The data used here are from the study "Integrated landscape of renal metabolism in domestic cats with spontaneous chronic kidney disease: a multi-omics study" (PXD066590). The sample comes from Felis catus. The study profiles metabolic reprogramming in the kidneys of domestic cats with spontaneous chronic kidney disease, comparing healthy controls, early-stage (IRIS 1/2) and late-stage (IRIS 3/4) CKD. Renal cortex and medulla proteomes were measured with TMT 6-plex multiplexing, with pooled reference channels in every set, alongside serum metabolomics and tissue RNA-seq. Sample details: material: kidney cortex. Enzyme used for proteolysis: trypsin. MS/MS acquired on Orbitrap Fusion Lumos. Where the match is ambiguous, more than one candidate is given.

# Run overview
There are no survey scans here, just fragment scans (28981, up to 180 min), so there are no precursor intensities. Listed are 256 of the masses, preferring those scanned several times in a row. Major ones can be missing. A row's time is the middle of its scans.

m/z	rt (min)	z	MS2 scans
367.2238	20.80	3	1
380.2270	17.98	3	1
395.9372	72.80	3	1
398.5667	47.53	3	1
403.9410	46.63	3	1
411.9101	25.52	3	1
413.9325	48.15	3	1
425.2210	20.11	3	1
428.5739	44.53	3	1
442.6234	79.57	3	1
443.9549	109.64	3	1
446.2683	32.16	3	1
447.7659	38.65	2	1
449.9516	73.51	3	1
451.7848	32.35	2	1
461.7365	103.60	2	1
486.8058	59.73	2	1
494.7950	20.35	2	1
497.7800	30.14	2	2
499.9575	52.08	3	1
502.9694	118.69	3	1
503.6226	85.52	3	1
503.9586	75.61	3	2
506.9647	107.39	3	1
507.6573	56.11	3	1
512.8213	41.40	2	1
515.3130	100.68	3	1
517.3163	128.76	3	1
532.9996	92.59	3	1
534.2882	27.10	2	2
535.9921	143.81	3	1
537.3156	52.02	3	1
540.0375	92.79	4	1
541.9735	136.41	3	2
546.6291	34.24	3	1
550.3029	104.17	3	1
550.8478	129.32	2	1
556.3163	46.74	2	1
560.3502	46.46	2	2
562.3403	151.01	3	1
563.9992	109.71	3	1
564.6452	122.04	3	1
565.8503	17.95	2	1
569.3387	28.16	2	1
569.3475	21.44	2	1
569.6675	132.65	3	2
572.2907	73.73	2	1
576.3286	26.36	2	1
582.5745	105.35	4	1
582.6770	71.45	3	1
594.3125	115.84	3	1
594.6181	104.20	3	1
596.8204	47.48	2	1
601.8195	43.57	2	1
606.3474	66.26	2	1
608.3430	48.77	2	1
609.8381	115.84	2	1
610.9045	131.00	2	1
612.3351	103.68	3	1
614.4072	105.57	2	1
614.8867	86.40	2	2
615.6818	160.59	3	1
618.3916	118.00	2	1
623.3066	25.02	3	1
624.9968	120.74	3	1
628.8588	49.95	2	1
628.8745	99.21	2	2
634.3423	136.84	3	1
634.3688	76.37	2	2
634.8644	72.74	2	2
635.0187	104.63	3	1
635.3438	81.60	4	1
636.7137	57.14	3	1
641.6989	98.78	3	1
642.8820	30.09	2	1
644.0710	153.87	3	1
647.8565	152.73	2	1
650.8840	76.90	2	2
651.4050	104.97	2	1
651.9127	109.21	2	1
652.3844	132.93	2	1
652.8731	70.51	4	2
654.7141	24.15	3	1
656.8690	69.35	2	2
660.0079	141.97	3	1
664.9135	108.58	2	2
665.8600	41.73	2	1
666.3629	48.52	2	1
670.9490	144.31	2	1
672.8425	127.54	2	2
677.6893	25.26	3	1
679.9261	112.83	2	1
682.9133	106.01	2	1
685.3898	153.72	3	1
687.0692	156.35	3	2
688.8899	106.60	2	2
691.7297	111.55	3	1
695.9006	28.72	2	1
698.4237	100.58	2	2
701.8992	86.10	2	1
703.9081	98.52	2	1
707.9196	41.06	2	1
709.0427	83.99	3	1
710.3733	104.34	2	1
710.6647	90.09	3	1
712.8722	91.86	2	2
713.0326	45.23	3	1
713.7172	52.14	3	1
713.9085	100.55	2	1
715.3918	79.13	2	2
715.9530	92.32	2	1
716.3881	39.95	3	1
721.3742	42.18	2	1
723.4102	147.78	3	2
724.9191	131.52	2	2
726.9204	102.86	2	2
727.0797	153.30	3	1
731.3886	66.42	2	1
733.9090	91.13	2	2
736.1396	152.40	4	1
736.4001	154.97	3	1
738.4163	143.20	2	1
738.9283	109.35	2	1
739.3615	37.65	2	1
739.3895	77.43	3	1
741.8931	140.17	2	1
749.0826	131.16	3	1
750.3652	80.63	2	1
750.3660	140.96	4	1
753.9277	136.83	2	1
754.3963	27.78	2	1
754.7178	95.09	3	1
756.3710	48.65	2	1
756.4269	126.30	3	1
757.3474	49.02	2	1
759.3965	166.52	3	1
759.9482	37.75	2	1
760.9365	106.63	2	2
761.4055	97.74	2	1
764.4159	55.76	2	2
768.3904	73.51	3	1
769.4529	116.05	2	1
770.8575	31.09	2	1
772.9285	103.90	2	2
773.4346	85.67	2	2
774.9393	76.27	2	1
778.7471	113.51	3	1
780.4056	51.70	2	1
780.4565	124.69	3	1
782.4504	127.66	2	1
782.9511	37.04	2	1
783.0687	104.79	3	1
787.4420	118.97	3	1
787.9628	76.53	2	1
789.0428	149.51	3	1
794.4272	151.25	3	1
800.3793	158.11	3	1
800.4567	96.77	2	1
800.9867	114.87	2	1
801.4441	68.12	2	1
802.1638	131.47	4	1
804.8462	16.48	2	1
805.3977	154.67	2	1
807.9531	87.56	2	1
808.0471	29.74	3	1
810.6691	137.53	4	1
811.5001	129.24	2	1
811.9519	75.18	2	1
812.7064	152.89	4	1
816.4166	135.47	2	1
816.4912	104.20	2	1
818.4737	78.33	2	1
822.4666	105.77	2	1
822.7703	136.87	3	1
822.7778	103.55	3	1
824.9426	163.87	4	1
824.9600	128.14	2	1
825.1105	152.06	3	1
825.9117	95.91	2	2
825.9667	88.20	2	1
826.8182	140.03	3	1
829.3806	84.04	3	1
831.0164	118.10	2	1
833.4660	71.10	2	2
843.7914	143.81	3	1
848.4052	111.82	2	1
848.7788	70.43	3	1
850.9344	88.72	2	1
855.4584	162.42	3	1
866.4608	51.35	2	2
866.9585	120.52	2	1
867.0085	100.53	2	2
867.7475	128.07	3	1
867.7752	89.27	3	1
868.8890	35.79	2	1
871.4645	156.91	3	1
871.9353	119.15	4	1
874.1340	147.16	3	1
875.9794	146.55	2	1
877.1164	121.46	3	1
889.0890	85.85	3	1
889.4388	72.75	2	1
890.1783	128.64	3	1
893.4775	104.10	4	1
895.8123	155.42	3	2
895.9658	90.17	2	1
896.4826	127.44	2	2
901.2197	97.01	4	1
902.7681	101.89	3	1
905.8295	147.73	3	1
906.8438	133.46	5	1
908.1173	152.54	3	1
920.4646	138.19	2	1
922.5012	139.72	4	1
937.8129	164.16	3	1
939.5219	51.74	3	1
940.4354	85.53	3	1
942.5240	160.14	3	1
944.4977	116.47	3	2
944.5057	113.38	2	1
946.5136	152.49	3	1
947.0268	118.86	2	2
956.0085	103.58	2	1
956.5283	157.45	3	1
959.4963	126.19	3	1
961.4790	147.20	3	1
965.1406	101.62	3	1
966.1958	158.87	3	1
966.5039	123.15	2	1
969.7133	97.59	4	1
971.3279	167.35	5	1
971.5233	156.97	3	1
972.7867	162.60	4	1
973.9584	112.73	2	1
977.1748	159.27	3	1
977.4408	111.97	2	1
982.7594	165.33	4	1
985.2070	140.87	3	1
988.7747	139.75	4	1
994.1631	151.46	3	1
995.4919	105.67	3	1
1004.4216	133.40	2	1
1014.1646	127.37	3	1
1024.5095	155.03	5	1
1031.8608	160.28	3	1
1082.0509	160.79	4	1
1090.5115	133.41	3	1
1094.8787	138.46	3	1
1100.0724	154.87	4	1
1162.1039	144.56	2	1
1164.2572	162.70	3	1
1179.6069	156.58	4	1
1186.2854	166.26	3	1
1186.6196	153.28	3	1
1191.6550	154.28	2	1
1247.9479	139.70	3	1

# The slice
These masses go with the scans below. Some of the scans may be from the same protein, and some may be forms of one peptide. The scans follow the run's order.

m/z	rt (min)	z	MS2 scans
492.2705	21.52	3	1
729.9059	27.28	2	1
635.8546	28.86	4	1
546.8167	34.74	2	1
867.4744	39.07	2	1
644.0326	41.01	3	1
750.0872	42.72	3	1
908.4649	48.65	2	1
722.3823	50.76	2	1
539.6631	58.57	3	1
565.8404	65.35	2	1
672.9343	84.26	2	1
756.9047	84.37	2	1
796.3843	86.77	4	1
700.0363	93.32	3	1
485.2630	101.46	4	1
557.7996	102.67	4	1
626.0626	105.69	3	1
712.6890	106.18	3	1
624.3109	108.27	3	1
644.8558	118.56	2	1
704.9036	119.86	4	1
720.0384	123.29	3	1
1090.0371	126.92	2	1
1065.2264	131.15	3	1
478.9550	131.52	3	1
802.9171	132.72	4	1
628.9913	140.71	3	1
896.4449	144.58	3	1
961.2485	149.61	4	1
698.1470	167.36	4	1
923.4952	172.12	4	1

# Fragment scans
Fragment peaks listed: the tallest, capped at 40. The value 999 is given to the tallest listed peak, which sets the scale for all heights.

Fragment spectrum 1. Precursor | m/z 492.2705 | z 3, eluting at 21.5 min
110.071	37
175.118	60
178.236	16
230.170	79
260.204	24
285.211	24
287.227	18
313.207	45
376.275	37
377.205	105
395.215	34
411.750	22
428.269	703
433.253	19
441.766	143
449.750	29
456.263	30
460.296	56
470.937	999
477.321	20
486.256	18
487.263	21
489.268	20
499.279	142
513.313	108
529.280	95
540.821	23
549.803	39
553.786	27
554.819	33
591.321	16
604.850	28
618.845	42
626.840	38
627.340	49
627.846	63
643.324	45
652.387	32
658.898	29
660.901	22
Best hit: (+229.16)-M(+15.99)TDNVRPLQR (prob. 0.99)
Ion assignments:
470.937: parent-CH4SO+++
441.766: y7++
499.279: y8++
513.313: y4
377.205: b1
529.280: b3-CH4SO
230.170: intact tag
175.118: y1
643.324: b4-CH4SO
549.803: y9++
652.387: y5-NH3
433.253: y7-NH3++

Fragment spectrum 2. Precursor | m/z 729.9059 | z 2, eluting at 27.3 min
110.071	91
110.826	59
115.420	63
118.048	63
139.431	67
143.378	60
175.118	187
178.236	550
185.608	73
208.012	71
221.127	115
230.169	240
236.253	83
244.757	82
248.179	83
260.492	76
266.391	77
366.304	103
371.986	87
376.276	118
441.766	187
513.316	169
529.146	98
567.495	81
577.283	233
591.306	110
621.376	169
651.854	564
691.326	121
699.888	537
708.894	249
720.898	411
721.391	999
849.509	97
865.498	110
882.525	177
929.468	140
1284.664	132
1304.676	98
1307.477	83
Against scan 1, the neutral mass is about 15.99 Da lighter. Recurring here: that scan's y1, y4 and y7++.
Best hit: (+229.16)-MTDNVRPLQR (prob. 0.90)
Ion assignments:
721.391: parent-NH3++
720.898: parent-H2O++
230.169: intact tag
577.283: b3
441.766: y7++
175.118: y1
882.525: y7
513.316: y4
929.468: b6-NH3
691.326: b4
865.498: y7-NH3

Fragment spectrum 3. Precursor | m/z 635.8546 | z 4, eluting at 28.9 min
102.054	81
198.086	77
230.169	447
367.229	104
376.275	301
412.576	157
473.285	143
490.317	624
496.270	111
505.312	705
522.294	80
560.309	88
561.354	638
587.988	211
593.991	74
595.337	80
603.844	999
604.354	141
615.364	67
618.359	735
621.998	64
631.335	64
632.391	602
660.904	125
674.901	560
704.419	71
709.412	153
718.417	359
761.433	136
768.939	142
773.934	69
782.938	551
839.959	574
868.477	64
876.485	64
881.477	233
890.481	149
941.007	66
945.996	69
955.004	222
Best hit: (+229.16)-HEVGK(+229.16)PEISENTEAANK(+229.16) (prob. 0.99)
Ion assignments:
618.359: b7++
505.312: b5++
561.354: y3
490.317: y2
632.391: y4
839.959: b11++
674.901: b8++
782.938: b10++
230.169: intact tag
718.417: b9++
376.275: y1
881.477: b12-H2O++
955.004: b13++
412.576: b7+++
709.412: b9-H2O++
890.481: b12++
473.285: y2-NH3
761.433: y5
496.270: b2
367.229: b1
560.309: b11+++
102.054: immonium E
595.337: b3
522.294: b10+++
593.991: b12+++
773.934: b10-H2O++
945.996: b13-H2O++
615.364: y4-NH3

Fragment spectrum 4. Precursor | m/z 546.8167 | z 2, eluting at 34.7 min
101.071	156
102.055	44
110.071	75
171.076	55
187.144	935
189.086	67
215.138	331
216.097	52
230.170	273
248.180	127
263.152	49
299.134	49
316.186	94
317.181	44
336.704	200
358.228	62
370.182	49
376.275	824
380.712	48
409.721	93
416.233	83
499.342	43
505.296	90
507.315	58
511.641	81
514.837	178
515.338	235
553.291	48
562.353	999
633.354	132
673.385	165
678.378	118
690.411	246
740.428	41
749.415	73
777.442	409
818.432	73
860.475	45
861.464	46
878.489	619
Best hit: TITSQWK(+229.16) (prob. 0.99)
Ion assignments:
562.353: y2
187.144: a2
376.275: y1
878.489: y5
777.442: y4
215.138: b2
230.170: intact tag
690.411: y3
673.385: y3-NH3
101.071: immonium Q
316.186: b3
189.086: TS internal
171.076: TS-H2O internal
216.097: SQ internal
380.712: y4-NH3++
861.464: y5-NH3
860.475: y5-H2O

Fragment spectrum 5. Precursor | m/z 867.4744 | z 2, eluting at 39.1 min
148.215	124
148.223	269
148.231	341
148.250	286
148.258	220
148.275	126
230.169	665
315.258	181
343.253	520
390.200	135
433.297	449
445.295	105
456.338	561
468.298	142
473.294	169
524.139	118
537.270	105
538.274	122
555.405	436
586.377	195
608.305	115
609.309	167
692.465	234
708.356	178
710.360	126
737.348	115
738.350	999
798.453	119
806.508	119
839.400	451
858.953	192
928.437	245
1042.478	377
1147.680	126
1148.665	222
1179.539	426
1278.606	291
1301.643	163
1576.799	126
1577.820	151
Best hit: (+229.16)-LIVHNGYC(+57.02)DGK(+229.16) (prob. 0.99)
Ion assignments:
230.169: intact tag
456.338: b2
343.253: b1
433.297: y2
555.405: b3
1179.539: y8
1042.478: y7
1278.606: y9
928.437: y6
692.465: b4
858.953: parent-NH3++
315.258: a1
708.356: y4
1301.643: b9
806.508: b5

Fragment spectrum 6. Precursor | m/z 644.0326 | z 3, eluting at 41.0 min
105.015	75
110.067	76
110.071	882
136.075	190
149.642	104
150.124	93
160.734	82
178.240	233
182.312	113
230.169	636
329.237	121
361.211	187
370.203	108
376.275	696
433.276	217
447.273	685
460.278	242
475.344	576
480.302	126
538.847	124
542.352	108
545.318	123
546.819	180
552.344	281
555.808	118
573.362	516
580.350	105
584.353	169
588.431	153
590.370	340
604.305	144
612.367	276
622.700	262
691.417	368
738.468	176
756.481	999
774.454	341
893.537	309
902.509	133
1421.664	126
Best hit: (+229.16)-QIATLHAQM(+15.99)TDVK(+229.16) (prob. 0.99)
Ion assignments:
756.481: b5
110.071: immonium H
376.275: y1
447.273: b6++
230.169: intact tag
475.344: y2
691.417: y4
774.454: y5-CH4SO
590.370: y3
893.537: b6
622.700: parent-CH4SO+++
546.819: b8++
738.468: b5-H2O
902.509: y6-CH4SO
542.352: b3

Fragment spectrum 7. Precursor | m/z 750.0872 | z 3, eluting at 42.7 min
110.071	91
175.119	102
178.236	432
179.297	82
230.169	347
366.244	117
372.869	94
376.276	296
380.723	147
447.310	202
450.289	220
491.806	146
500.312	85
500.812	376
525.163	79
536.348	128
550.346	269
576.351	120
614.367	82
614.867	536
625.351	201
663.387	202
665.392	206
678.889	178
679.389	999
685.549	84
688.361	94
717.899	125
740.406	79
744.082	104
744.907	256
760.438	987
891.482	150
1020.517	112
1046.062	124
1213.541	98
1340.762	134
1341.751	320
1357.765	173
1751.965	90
Best hit: (+229.16)-SK(+229.16)GPATVEEMPSEAK(+229.16) (prob. 0.99)
Ion assignments:
679.389: b9++
760.438: y5
614.867: b8++
500.812: b6++
230.169: intact tag
376.276: y1
550.346: b7++
744.907: b10++
450.289: b5++
663.387: y4
447.310: y2
1357.765: b9
891.482: y6
380.723: y5++
491.806: b6-H2O++
576.351: y3
366.244: b3++
1020.517: y7
744.082: parent-H2O+++

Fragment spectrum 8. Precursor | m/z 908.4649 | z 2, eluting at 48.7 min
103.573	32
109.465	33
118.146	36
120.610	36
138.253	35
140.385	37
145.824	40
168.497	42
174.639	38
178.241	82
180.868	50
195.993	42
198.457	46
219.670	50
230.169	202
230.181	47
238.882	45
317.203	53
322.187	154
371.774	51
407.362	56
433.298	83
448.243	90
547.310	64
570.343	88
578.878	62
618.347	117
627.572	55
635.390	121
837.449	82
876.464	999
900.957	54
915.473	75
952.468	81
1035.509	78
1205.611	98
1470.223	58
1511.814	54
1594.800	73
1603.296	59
Best hit: (+229.16)-SMVAVM(+15.99)DSDTTGK(+229.16) (prob. 0.99)
Ion assignments:
876.464: parent-CH4SO++
230.169: intact tag
635.390: y4
618.347: b4
1205.611: y10-CH4SO
448.243: b2
433.298: y2
837.449: y6
952.468: y7
1035.509: y8-CH4SO
915.473: b7-CH4SO
547.310: b3
317.203: b1

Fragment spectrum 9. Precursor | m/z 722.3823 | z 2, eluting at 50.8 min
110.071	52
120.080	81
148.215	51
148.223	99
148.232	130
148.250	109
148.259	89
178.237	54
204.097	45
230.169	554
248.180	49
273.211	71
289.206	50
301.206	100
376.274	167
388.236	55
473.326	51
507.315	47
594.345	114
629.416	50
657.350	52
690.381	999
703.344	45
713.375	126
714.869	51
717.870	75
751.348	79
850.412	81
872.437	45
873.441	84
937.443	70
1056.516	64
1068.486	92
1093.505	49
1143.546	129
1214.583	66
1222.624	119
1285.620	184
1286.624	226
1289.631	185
Best hit: (+229.16)-ASGFEESMK(+229.16) (prob. 0.99)
Ion assignments:
230.169: intact tag
376.274: y1
1143.546: y8
713.375: parent-H2O++
594.345: y3
301.206: b1
1068.486: b8
120.080: immonium F
850.412: b6
273.211: a1
937.443: b7
1056.516: y7
388.236: b2
507.315: y2

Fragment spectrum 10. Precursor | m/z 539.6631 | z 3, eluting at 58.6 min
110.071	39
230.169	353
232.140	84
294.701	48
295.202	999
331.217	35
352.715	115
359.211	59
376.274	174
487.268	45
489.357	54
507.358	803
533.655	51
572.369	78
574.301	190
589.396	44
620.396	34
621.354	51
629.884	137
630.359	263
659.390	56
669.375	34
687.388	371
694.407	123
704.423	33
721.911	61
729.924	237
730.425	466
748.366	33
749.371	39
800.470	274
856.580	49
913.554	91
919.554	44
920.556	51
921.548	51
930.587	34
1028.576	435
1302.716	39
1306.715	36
Best hit: (+229.16)-EGASILLDGRK(+229.16) (prob. 0.99)
Ion assignments:
295.202: y3++
1028.576: b8
687.388: b5
230.169: intact tag
800.470: b6
574.301: b4
376.274: y1
629.884: y10++
352.715: y4++
913.554: b7
572.369: y3-NH3
359.211: b1
659.390: a5
621.354: b10++
533.655: parent-H2O+++
487.268: b3
589.396: y3
331.217: a1
669.375: b5-H2O
930.587: y6
704.423: y4

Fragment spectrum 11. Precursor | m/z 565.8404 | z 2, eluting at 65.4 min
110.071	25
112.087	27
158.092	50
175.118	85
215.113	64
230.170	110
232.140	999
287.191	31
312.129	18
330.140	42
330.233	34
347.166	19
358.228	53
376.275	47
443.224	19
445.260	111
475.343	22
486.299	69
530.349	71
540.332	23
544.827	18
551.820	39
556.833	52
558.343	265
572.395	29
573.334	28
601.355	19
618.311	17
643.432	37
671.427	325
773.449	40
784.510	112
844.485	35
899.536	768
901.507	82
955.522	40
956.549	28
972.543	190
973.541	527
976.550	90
Best hit: (+229.16)-GASILLDGR (prob. 0.99)
Ion assignments:
232.140: y2
899.536: b7
671.427: b5
558.343: b4
784.510: b6
445.260: b3
230.170: intact tag
175.118: y1
530.349: a4
215.113: y2-NH3
358.228: b2
556.833: parent-H2O++
158.092: y1-NH3
330.140: y3-NH3
773.449: y7
643.432: a5
844.485: y8
330.233: a2
287.191: b1
573.334: y5
112.087: immonium R-NH3
540.332: b4-H2O
347.166: y3
443.224: y4-NH3

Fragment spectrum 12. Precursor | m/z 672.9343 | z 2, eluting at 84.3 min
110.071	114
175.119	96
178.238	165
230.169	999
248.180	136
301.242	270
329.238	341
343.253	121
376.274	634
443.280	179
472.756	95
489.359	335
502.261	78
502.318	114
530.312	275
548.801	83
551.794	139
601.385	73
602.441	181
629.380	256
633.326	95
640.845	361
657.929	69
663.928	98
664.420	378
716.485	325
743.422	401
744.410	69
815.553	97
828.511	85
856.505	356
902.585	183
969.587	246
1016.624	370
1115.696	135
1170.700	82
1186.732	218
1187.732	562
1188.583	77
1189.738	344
Best hit: (+229.16)-VNSVNILK(+229.16) (prob. 0.99)
Ion assignments:
230.169: intact tag
376.274: y1
743.422: b5
664.420: parent-NH3++
1016.624: y7
856.505: b6
329.238: b1
489.359: y2
716.485: y4
530.312: b3
301.242: a1
629.380: b4
969.587: b7
902.585: y6
602.441: y3
443.280: b2
502.318: a3
663.928: parent-H2O++
815.553: y5
828.511: a6
601.385: a4

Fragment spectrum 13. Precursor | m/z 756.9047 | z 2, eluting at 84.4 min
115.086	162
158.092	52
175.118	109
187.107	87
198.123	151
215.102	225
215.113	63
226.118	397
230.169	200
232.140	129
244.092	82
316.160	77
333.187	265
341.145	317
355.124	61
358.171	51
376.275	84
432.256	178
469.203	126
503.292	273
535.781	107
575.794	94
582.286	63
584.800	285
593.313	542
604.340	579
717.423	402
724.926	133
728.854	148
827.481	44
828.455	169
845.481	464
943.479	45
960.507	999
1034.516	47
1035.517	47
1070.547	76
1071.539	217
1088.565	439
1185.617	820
Best hit: no peptide assigned

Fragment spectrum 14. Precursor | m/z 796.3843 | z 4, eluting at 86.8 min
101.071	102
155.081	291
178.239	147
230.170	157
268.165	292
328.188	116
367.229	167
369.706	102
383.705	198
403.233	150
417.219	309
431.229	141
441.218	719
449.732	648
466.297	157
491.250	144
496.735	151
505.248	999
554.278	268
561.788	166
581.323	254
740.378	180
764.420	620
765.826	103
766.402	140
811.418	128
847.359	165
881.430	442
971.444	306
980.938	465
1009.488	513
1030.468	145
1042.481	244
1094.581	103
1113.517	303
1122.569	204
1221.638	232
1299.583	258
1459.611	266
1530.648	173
Best hit: no confident match

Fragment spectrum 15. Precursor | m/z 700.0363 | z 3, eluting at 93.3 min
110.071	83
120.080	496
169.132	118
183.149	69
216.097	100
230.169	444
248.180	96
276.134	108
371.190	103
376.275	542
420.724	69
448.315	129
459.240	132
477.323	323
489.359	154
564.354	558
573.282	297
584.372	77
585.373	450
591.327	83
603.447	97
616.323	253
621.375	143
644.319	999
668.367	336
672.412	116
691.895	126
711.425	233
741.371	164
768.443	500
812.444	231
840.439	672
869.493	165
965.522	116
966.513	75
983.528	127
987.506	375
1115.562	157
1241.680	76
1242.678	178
Best hit: (+229.16)-NDNAPVFQNTGFSTK(+229.16) (prob. 0.99)
Ion assignments:
644.319: b4
840.439: b6
564.354: y3
376.275: y1
768.443: y5
120.080: immonium F
230.169: intact tag
987.506: b7
477.323: y2
573.282: b3
616.323: a4
711.425: y4
812.444: a6
869.493: y6
741.371: b5
1115.562: b8
459.240: b2
983.528: y7
965.522: y7-H2O
276.134: FQ internal
216.097: NT internal
966.513: y7-NH3

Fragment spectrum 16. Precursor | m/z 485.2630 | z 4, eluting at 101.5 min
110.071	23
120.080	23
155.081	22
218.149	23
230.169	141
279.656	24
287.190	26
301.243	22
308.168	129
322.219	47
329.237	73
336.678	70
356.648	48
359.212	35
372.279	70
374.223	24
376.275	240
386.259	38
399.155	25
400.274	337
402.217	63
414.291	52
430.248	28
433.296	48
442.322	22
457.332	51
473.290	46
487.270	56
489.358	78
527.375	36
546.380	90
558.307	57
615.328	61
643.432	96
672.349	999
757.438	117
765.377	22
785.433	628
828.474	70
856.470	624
Best hit: (+229.16)-AQEGGGSEVFQELK(+229.16) at M+1 (prob. 0.45) or (+229.16)-AQEGGGSEVFQ(+0.98)ELK(+229.16) (prob. 0.20)
A deamidated peptide is hard to tell from a heavier isotope of the unmodified one.
Ion assignments for the first candidate:
672.349: b5
376.275: y1
230.169: intact tag
489.358: y2
615.328: b4
558.307: b3
120.080: immonium F

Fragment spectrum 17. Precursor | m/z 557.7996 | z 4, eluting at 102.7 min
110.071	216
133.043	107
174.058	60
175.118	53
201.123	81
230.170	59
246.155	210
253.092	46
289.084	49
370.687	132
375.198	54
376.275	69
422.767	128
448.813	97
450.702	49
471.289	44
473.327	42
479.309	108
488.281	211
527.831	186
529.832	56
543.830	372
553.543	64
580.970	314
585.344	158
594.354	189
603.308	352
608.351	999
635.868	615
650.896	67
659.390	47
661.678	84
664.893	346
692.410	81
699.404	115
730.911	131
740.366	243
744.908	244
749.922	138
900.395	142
Best hit: (+229.16)-K(+229.16)QELEEIC(+57.02)HDLEAR (prob. 0.99)
Ion assignments:
608.351: b6++
543.830: b5++
603.308: y5
664.893: b7++
580.970: b10+++
744.908: b8++
740.366: y6
110.071: immonium H
488.281: y4
246.155: y2
900.395: y7
370.687: y6++
422.767: b3++
479.309: b4++
133.043: immonium C(cam)
661.678: b12+++
553.543: parent-NH3++++
230.170: intact tag
375.198: y3
175.118: y1
450.702: y7++
253.092: HD internal

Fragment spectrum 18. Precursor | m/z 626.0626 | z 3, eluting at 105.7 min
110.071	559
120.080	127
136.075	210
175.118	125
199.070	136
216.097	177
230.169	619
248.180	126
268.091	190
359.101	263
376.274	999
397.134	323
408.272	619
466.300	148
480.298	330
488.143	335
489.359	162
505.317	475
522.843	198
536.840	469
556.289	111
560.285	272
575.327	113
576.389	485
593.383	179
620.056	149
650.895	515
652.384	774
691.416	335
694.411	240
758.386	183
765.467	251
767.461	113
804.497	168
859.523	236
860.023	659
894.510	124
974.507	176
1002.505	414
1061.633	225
Best hit: (+229.16)-IK(+229.16)DGSLIDSIK(+229.16) (prob. 0.99)
Ion assignments:
376.274: y1
230.169: intact tag
408.272: b3++
650.895: b8++
576.389: y3
536.840: b6++
691.416: y4
480.298: b5++
694.411: b9++
1061.633: y8
593.383: b7++
804.497: y5
489.359: y2
620.056: parent-H2O+++
767.461: y10++

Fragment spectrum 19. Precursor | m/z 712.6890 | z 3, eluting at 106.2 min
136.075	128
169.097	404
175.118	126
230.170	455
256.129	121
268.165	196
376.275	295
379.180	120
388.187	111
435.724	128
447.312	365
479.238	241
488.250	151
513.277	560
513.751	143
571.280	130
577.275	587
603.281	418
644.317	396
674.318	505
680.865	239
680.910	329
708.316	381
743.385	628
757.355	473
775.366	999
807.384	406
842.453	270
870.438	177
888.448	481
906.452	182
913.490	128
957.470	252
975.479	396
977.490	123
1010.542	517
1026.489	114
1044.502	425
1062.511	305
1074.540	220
Best hit: (+229.16)-EEDATLSSPAVVMPTM(+15.99)GR (prob. 0.99)
Ion assignments:
775.366: b5
743.385: y7-CH4SO
577.275: y5
513.277: y5-CH4SO
1010.542: y10-CH4SO
674.318: b4
888.448: b6
757.355: b5-H2O
230.170: intact tag
1044.502: b8-H2O
603.281: b3
807.384: y7
169.097: PA internal
644.317: y6-CH4SO
975.479: b7
708.316: y6
1062.511: b8
842.453: y8-CH4SO
957.470: b7-H2O
1074.540: y10
268.165: PAV internal
906.452: y8
870.438: b6-H2O
488.250: b2
913.490: y9-CH4SO
175.118: y1
977.490: y9
256.129: SPA internal

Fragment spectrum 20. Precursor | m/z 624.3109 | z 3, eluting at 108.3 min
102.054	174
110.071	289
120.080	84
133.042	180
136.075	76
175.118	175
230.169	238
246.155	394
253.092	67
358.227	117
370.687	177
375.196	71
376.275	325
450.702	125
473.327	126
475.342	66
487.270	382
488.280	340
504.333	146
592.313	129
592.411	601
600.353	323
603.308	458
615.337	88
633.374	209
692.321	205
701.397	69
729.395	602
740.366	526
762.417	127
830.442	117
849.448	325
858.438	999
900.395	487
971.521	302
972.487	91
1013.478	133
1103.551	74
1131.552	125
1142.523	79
Against scan 17, this peptide measures about 357.26 Da lighter. Recurring here: scan 17's y2, y3, y4, y5, y6, y6++, y7 and y7++.
Best hit: (+229.16)-QELEEIC(+57.02)HDLEAR (prob. 0.99)
Ion assignments:
858.438: b5
729.395: b4
740.366: y6
900.395: y7
603.308: y5
246.155: y2
487.270: b2
488.280: y4
600.353: b3
971.521: b6
110.071: immonium H
230.169: intact tag
692.321: b9++
133.042: immonium C(cam)
370.687: y6++
175.118: y1
102.054: immonium E
1013.478: y8
450.702: y7++
1131.552: b7
830.442: a5
358.227: b1
1142.523: y9
1103.551: a7
375.196: y3
701.397: a4
253.092: HD internal

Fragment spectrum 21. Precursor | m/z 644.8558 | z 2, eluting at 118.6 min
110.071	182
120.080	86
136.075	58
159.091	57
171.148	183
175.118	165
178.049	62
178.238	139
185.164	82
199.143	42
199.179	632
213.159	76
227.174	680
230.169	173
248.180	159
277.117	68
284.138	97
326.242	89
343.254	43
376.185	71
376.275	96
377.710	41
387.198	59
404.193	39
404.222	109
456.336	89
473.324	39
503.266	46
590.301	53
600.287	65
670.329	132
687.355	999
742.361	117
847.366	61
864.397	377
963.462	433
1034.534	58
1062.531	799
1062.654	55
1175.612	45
Best hit: not identified

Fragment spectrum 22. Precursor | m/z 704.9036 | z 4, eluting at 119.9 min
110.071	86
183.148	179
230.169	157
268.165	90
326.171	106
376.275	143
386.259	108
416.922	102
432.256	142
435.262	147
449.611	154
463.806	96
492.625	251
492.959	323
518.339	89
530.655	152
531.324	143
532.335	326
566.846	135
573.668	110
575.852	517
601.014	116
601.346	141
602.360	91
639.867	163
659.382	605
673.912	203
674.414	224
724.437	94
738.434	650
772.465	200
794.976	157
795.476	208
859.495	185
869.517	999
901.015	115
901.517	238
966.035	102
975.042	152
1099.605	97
Best hit: (+229.16)-K(+229.16)EPLHSPVELETEPLGAVLSGR (prob. 0.99)
Ion assignments:
869.517: y9
738.434: b9++
659.382: y7
575.852: b6++
532.335: b5++
492.959: b9+++ 13C
492.625: b9+++
901.517: b12-H2O++ 13C
674.414: b8++ 13C
795.476: b10++ 13C
673.912: b8++
772.465: y8
859.495: b11++
230.169: intact tag
794.976: b10++
449.611: b8+++
435.262: y9++
531.324: y5
432.256: y4
566.846: b6-H2O++
901.015: b12-H2O++
326.171: PVE internal
966.035: b13-NH3++
1099.605: y11
463.806: b4++
602.360: y6
268.165: PLG internal
110.071: immonium H

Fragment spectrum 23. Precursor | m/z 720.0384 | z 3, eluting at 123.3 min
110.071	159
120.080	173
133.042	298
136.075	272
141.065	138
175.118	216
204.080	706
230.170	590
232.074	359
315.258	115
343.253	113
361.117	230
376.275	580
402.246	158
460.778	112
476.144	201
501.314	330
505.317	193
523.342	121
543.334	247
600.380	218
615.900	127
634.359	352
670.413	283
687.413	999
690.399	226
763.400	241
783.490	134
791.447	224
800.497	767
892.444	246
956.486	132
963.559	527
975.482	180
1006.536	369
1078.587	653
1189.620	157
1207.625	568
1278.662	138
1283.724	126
Best hit: (+229.16)-IAEFTTNLM(+15.99)EEEEK(+229.16) (prob. 0.99)
Ion assignments:
230.170: intact tag
376.275: y1
1006.536: b7
634.359: y3
543.334: b3
892.444: y5
763.400: y4
690.399: b4
791.447: b5
505.317: y2
975.482: y6-CH4SO
120.080: immonium F
315.258: a1
343.253: b1

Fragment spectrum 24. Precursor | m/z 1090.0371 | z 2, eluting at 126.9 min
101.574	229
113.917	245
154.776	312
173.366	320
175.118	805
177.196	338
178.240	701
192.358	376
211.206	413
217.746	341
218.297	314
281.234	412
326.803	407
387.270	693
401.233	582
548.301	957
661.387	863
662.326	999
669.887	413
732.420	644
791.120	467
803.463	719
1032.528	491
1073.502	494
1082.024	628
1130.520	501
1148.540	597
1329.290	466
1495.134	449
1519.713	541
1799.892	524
Best hit: (+229.16)-GNFLAANDQELDC(+57.02)DVLR (prob. 0.99)
Ion assignments:
662.326: y5
548.301: b3
661.387: b4
175.118: y1
803.463: b6
387.270: y3
732.420: b5
401.233: b2
1130.520: y9-NH3
1032.528: b8

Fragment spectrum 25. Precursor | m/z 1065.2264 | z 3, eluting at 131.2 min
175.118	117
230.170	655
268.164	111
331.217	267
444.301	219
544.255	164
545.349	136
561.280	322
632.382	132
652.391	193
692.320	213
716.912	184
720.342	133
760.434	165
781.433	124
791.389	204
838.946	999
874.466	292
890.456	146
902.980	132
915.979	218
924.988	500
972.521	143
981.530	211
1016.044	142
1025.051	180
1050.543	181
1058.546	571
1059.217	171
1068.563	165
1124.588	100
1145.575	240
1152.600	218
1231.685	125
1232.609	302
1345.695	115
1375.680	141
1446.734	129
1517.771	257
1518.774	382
Best hit: (+229.16)-TITSQWK(+229.16)EEDATLSSPAVVMPTMGR (prob. 0.99)
Ion assignments:
838.946: b10++
230.170: intact tag
1058.546: y10
924.988: b12++
1518.774: y15 13C
561.280: y5
1232.609: y12
874.466: b11++
331.217: b1
1517.771: y15
1145.575: y11
444.301: b2
1152.600: b17++
915.979: b12-H2O++
692.320: y6
981.530: b13++
791.389: y7
652.391: b7++
716.912: b8++
1025.051: b14++
1059.217: parent-H2O+++
760.434: b5
1068.563: b15++
544.255: y5-NH3
890.456: y8
972.521: b13-H2O++
1016.044: b14-H2O++
1375.680: y23++
545.349: b3
632.382: b4
1446.734: y14
781.433: b9++
175.118: y1
1345.695: y13
268.164: PAV internal

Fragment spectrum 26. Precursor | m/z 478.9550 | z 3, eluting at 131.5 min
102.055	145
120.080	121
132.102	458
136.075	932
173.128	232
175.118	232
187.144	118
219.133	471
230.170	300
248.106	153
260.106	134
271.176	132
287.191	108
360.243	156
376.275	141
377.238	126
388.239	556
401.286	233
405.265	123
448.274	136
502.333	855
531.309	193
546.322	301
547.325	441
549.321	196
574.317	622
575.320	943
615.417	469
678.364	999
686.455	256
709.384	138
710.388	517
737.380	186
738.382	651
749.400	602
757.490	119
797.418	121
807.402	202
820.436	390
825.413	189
Best hit: (+229.16)-FATEAAITILR (prob. 0.99)
Ion assignments:
678.364: b4
502.333: y4
749.400: b5
615.417: y5
820.436: b6
230.170: intact tag
686.455: y6
401.286: y3
175.118: y1
549.321: b3
531.309: b3-H2O
102.055: immonium E
448.274: b2
271.176: y2-NH3
377.238: b1
120.080: immonium F
757.490: y7

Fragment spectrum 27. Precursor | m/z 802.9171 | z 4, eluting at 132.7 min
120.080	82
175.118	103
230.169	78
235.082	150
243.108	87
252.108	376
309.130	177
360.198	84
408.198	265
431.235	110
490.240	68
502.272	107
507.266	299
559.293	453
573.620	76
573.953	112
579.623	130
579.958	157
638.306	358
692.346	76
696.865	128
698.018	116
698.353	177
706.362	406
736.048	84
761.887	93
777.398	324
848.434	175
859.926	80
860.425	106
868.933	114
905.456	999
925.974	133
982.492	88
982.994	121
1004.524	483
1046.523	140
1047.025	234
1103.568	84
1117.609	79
Best hit: NHGVVMPDANK(+229.16)ENTLNQLVGAAFGAAGQR (prob. 0.99)
Ion assignments:
905.456: y10
1004.524: y11
559.293: y6
706.362: y7
252.108: b2
638.306: b6
777.398: y8
507.266: b5
408.198: b4
1047.025: b17++ 13C
309.130: b3
698.353: b17+++ 13C
848.434: y9
579.958: b14+++ 13C
235.082: b2-NH3
1046.523: b17++
579.623: b14+++
696.865: b11++
982.994: b16++ 13C
698.018: b17+++
868.933: b14++
431.235: y4
502.272: y5
860.425: b14-NH3++
175.118: y1
982.492: b16++
243.108: NQ internal
360.198: y3
120.080: immonium F
859.926: b14-H2O++
1117.609: y12
230.169: intact tag
490.240: b5-NH3

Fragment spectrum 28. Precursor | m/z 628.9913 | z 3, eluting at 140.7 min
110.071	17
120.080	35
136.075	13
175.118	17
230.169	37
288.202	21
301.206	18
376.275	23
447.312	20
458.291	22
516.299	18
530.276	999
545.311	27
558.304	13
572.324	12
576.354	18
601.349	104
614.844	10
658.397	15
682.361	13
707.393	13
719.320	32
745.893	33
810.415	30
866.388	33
Best hit: (+229.16)-EMDNFLAQMEAK(+229.16) (prob. 0.90)
Ion assignments:
230.169: intact tag
120.080: immonium F
866.388: b5
719.320: b4
376.275: y1
447.312: y2
576.354: y3
707.393: y4

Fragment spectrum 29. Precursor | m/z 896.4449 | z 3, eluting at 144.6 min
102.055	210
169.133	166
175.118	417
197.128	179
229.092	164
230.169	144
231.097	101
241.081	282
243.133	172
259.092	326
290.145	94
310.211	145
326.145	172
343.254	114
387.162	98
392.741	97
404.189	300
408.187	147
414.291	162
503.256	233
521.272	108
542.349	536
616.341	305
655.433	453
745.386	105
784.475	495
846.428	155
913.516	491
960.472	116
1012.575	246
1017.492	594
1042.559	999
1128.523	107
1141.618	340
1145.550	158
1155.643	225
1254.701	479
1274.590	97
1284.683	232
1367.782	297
Best hit: (+229.16)-IAQLEEELEEEQGNTELVNDR (prob. 0.99)
Ion assignments:
1042.559: b7
1017.492: y9
542.349: b3
784.475: b5
913.516: b6
655.433: b4
175.118: y1
259.092: EE internal
616.341: y5
404.189: y3
241.081: EE-H2O internal
503.256: y4
1284.683: b9
1155.643: b8
102.055: immonium E
243.133: LE internal
414.291: b2
1145.550: y10
846.428: y7
230.169: intact tag
960.472: y8
343.254: b1
1128.523: y10-NH3
745.386: y6
231.097: TE internal
387.162: y3-NH3
1274.590: y11
290.145: y2

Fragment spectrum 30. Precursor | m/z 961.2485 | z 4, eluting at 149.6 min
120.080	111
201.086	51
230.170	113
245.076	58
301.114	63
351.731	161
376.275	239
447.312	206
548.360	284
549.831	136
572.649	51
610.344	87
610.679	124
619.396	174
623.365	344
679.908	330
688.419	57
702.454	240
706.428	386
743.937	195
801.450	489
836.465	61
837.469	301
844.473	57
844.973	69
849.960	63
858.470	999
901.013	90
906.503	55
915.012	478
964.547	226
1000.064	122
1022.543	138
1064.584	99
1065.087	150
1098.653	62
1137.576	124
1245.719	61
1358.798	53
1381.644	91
Best hit: (+229.16)-K(+229.16)DPEGLFLQDNIVAEFSVDEN(+0.98)GQMSATAK(+229.16) (prob. 0.98)
Ion assignments:
858.470: b11++
801.450: b10++
915.012: b12++
706.428: y5
623.365: b7++
679.908: b8++
837.469: y6
548.360: y3
702.454: b2
376.275: y1
964.547: b13++
447.312: y2
743.937: b9++
619.396: y4
351.731: b2++
1065.087: b15++ 13C
1022.543: y8
549.831: b6++
1137.576: y9
1000.064: b14++
230.170: intact tag
120.080: immonium F
1064.584: b15++
1381.644: y11
849.960: b11-NH3++
301.114: N(+0.98)GQ internal
1098.653: b6
1245.719: b7
245.076: DE internal
688.419: y5-H2O
906.503: b12-NH3++
1358.798: b8
201.086: AE internal

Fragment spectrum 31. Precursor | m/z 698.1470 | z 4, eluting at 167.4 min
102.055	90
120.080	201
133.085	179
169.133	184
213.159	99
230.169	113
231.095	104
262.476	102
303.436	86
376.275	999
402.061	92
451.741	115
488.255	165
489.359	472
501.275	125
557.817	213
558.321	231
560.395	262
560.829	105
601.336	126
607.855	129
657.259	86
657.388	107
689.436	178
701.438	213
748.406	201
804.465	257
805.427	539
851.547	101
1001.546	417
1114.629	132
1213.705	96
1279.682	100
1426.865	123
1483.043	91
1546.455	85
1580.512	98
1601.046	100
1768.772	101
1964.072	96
Best hit: (+229.16)-EEIFGPVLVVLETDTLDEAIK(+229.16) at M+1 (prob. 0.99)
Ion assignments:
376.275: y1
805.427: b5
489.359: y2
1001.546: b7
560.395: y3
804.465: y5
120.080: immonium F
748.406: b4
689.436: y4
488.255: b2
1114.629: b8
601.336: b3
230.169: intact tag
231.095: ET internal
213.159: VL internal
1213.705: b9
102.055: immonium E

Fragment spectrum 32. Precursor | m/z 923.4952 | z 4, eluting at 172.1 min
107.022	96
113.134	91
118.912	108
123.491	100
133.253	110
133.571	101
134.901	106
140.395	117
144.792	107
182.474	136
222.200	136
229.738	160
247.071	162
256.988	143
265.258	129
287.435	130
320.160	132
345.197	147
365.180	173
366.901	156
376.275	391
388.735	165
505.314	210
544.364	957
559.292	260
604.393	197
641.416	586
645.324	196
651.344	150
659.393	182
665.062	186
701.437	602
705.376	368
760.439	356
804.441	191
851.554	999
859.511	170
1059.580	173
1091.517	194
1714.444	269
Best hit: unidentified

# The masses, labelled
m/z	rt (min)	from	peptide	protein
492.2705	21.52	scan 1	(+229.16)-M(+15.99)TDNVRPLQR	CA4
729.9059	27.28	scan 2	(+229.16)-MTDNVRPLQR	CA4
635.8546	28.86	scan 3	(+229.16)-HEVGK(+229.16)PEISENTEAANK(+229.16)	LIMA1
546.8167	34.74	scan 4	TITSQWK(+229.16)	ALDH6A1
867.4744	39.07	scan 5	(+229.16)-LIVHNGYC(+57.02)DGK(+229.16)	RBP4
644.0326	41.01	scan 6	(+229.16)-QIATLHAQM(+15.99)TDVK(+229.16)	MYH9
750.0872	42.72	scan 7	(+229.16)-SK(+229.16)GPATVEEMPSEAK(+229.16)	GIPC2
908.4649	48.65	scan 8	(+229.16)-SMVAVM(+15.99)DSDTTGK(+229.16)	PCYOX1
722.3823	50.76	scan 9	(+229.16)-ASGFEESMK(+229.16)	PRPF8
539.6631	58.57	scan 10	(+229.16)-EGASILLDGRK(+229.16)	ALDH6A1
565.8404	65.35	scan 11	(+229.16)-GASILLDGR	ALDH6A1
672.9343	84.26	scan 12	(+229.16)-VNSVNILK(+229.16)	TCP1
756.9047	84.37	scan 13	unassigned	-
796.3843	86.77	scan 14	unassigned	-
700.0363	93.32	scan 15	(+229.16)-NDNAPVFQNTGFSTK(+229.16)	CDHR2
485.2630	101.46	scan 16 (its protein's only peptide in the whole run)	(+229.16)-AQEGGGSEVFQELK(+229.16) at M+1 (only a guess)	FAM98A, if the peptide is right (rests on one peptide)
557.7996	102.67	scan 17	(+229.16)-K(+229.16)QELEEIC(+57.02)HDLEAR	MYH9
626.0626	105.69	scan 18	(+229.16)-IK(+229.16)DGSLIDSIK(+229.16)	GIPC2
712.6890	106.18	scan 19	(+229.16)-EEDATLSSPAVVMPTM(+15.99)GR	ALDH6A1
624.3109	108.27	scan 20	(+229.16)-QELEEIC(+57.02)HDLEAR	MYH9
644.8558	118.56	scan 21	unassigned	-
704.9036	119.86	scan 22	(+229.16)-K(+229.16)EPLHSPVELETEPLGAVLSGR	CDHR2
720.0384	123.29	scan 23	(+229.16)-IAEFTTNLM(+15.99)EEEEK(+229.16)	MYH9
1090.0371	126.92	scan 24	(+229.16)-GNFLAANDQELDC(+57.02)DVLR	SERPIND1
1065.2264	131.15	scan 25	(+229.16)-TITSQWK(+229.16)EEDATLSSPAVVMPTMGR	ALDH6A1
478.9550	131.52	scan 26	(+229.16)-FATEAAITILR	TCP1
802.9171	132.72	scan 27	NHGVVMPDANK(+229.16)ENTLNQLVGAAFGAAGQR	ALDH6A1
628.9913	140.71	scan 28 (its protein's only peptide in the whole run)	(+229.16)-EMDNFLAQMEAK(+229.16)	DNAJC9 (rests on one peptide)
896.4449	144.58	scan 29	(+229.16)-IAQLEEELEEEQGNTELVNDR	MYH9
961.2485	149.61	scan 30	(+229.16)-K(+229.16)DPEGLFLQDNIVAEFSVDEN(+0.98)GQMSATAK(+229.16)	RBP4
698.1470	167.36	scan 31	(+229.16)-EEIFGPVLVVLETDTLDEAIK(+229.16) at M+1	ALDH6A1
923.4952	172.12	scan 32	unassigned	-

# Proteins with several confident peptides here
- Scans 4, 10, 11, 19, 25, 27 and 31: 7 peptides of methylmalonate-semialdehyde dehydrogenase (CoA acylating) (ALDH6A1, A0ABI8AAA9). These scans cover residues 323-351, 412-422, 451-471 and 546-570 of its 570 residues.
- Scans 5 and 30: 2 peptides of Retinol binding protein 4 (RBP4, M5AXY1). These scans cover residues 48-76 and 185-195 of its 201 residues.
- Scans 6, 17, 20, 23 and 29: 5 peptides of Myosin-9 (MYH9, A0ABI7YXZ1). These scans cover residues 931-944, 1022-1035, 1379-1391 and 1752-1772 of its 1981 residues.
- Scans 7 and 18: 2 peptides of PDZ domain-containing protein (GIPC2, A0ABI7XIZ9). These scans cover residues 144-154 and 229-243 of its 313 residues.
- Scans 12 and 26: 2 peptides of T-complex protein 1 subunit alpha (TCP1, A0ABI7Z4U7). These scans cover residues 206-213 and 530-540 of its 570 residues.
- Scans 15 and 22: 2 peptides of Cadherin domain-containing protein (CDHR2, A0ABI7ZII5). These scans cover residues 148-162 and 1294-1315 of its 1337 residues.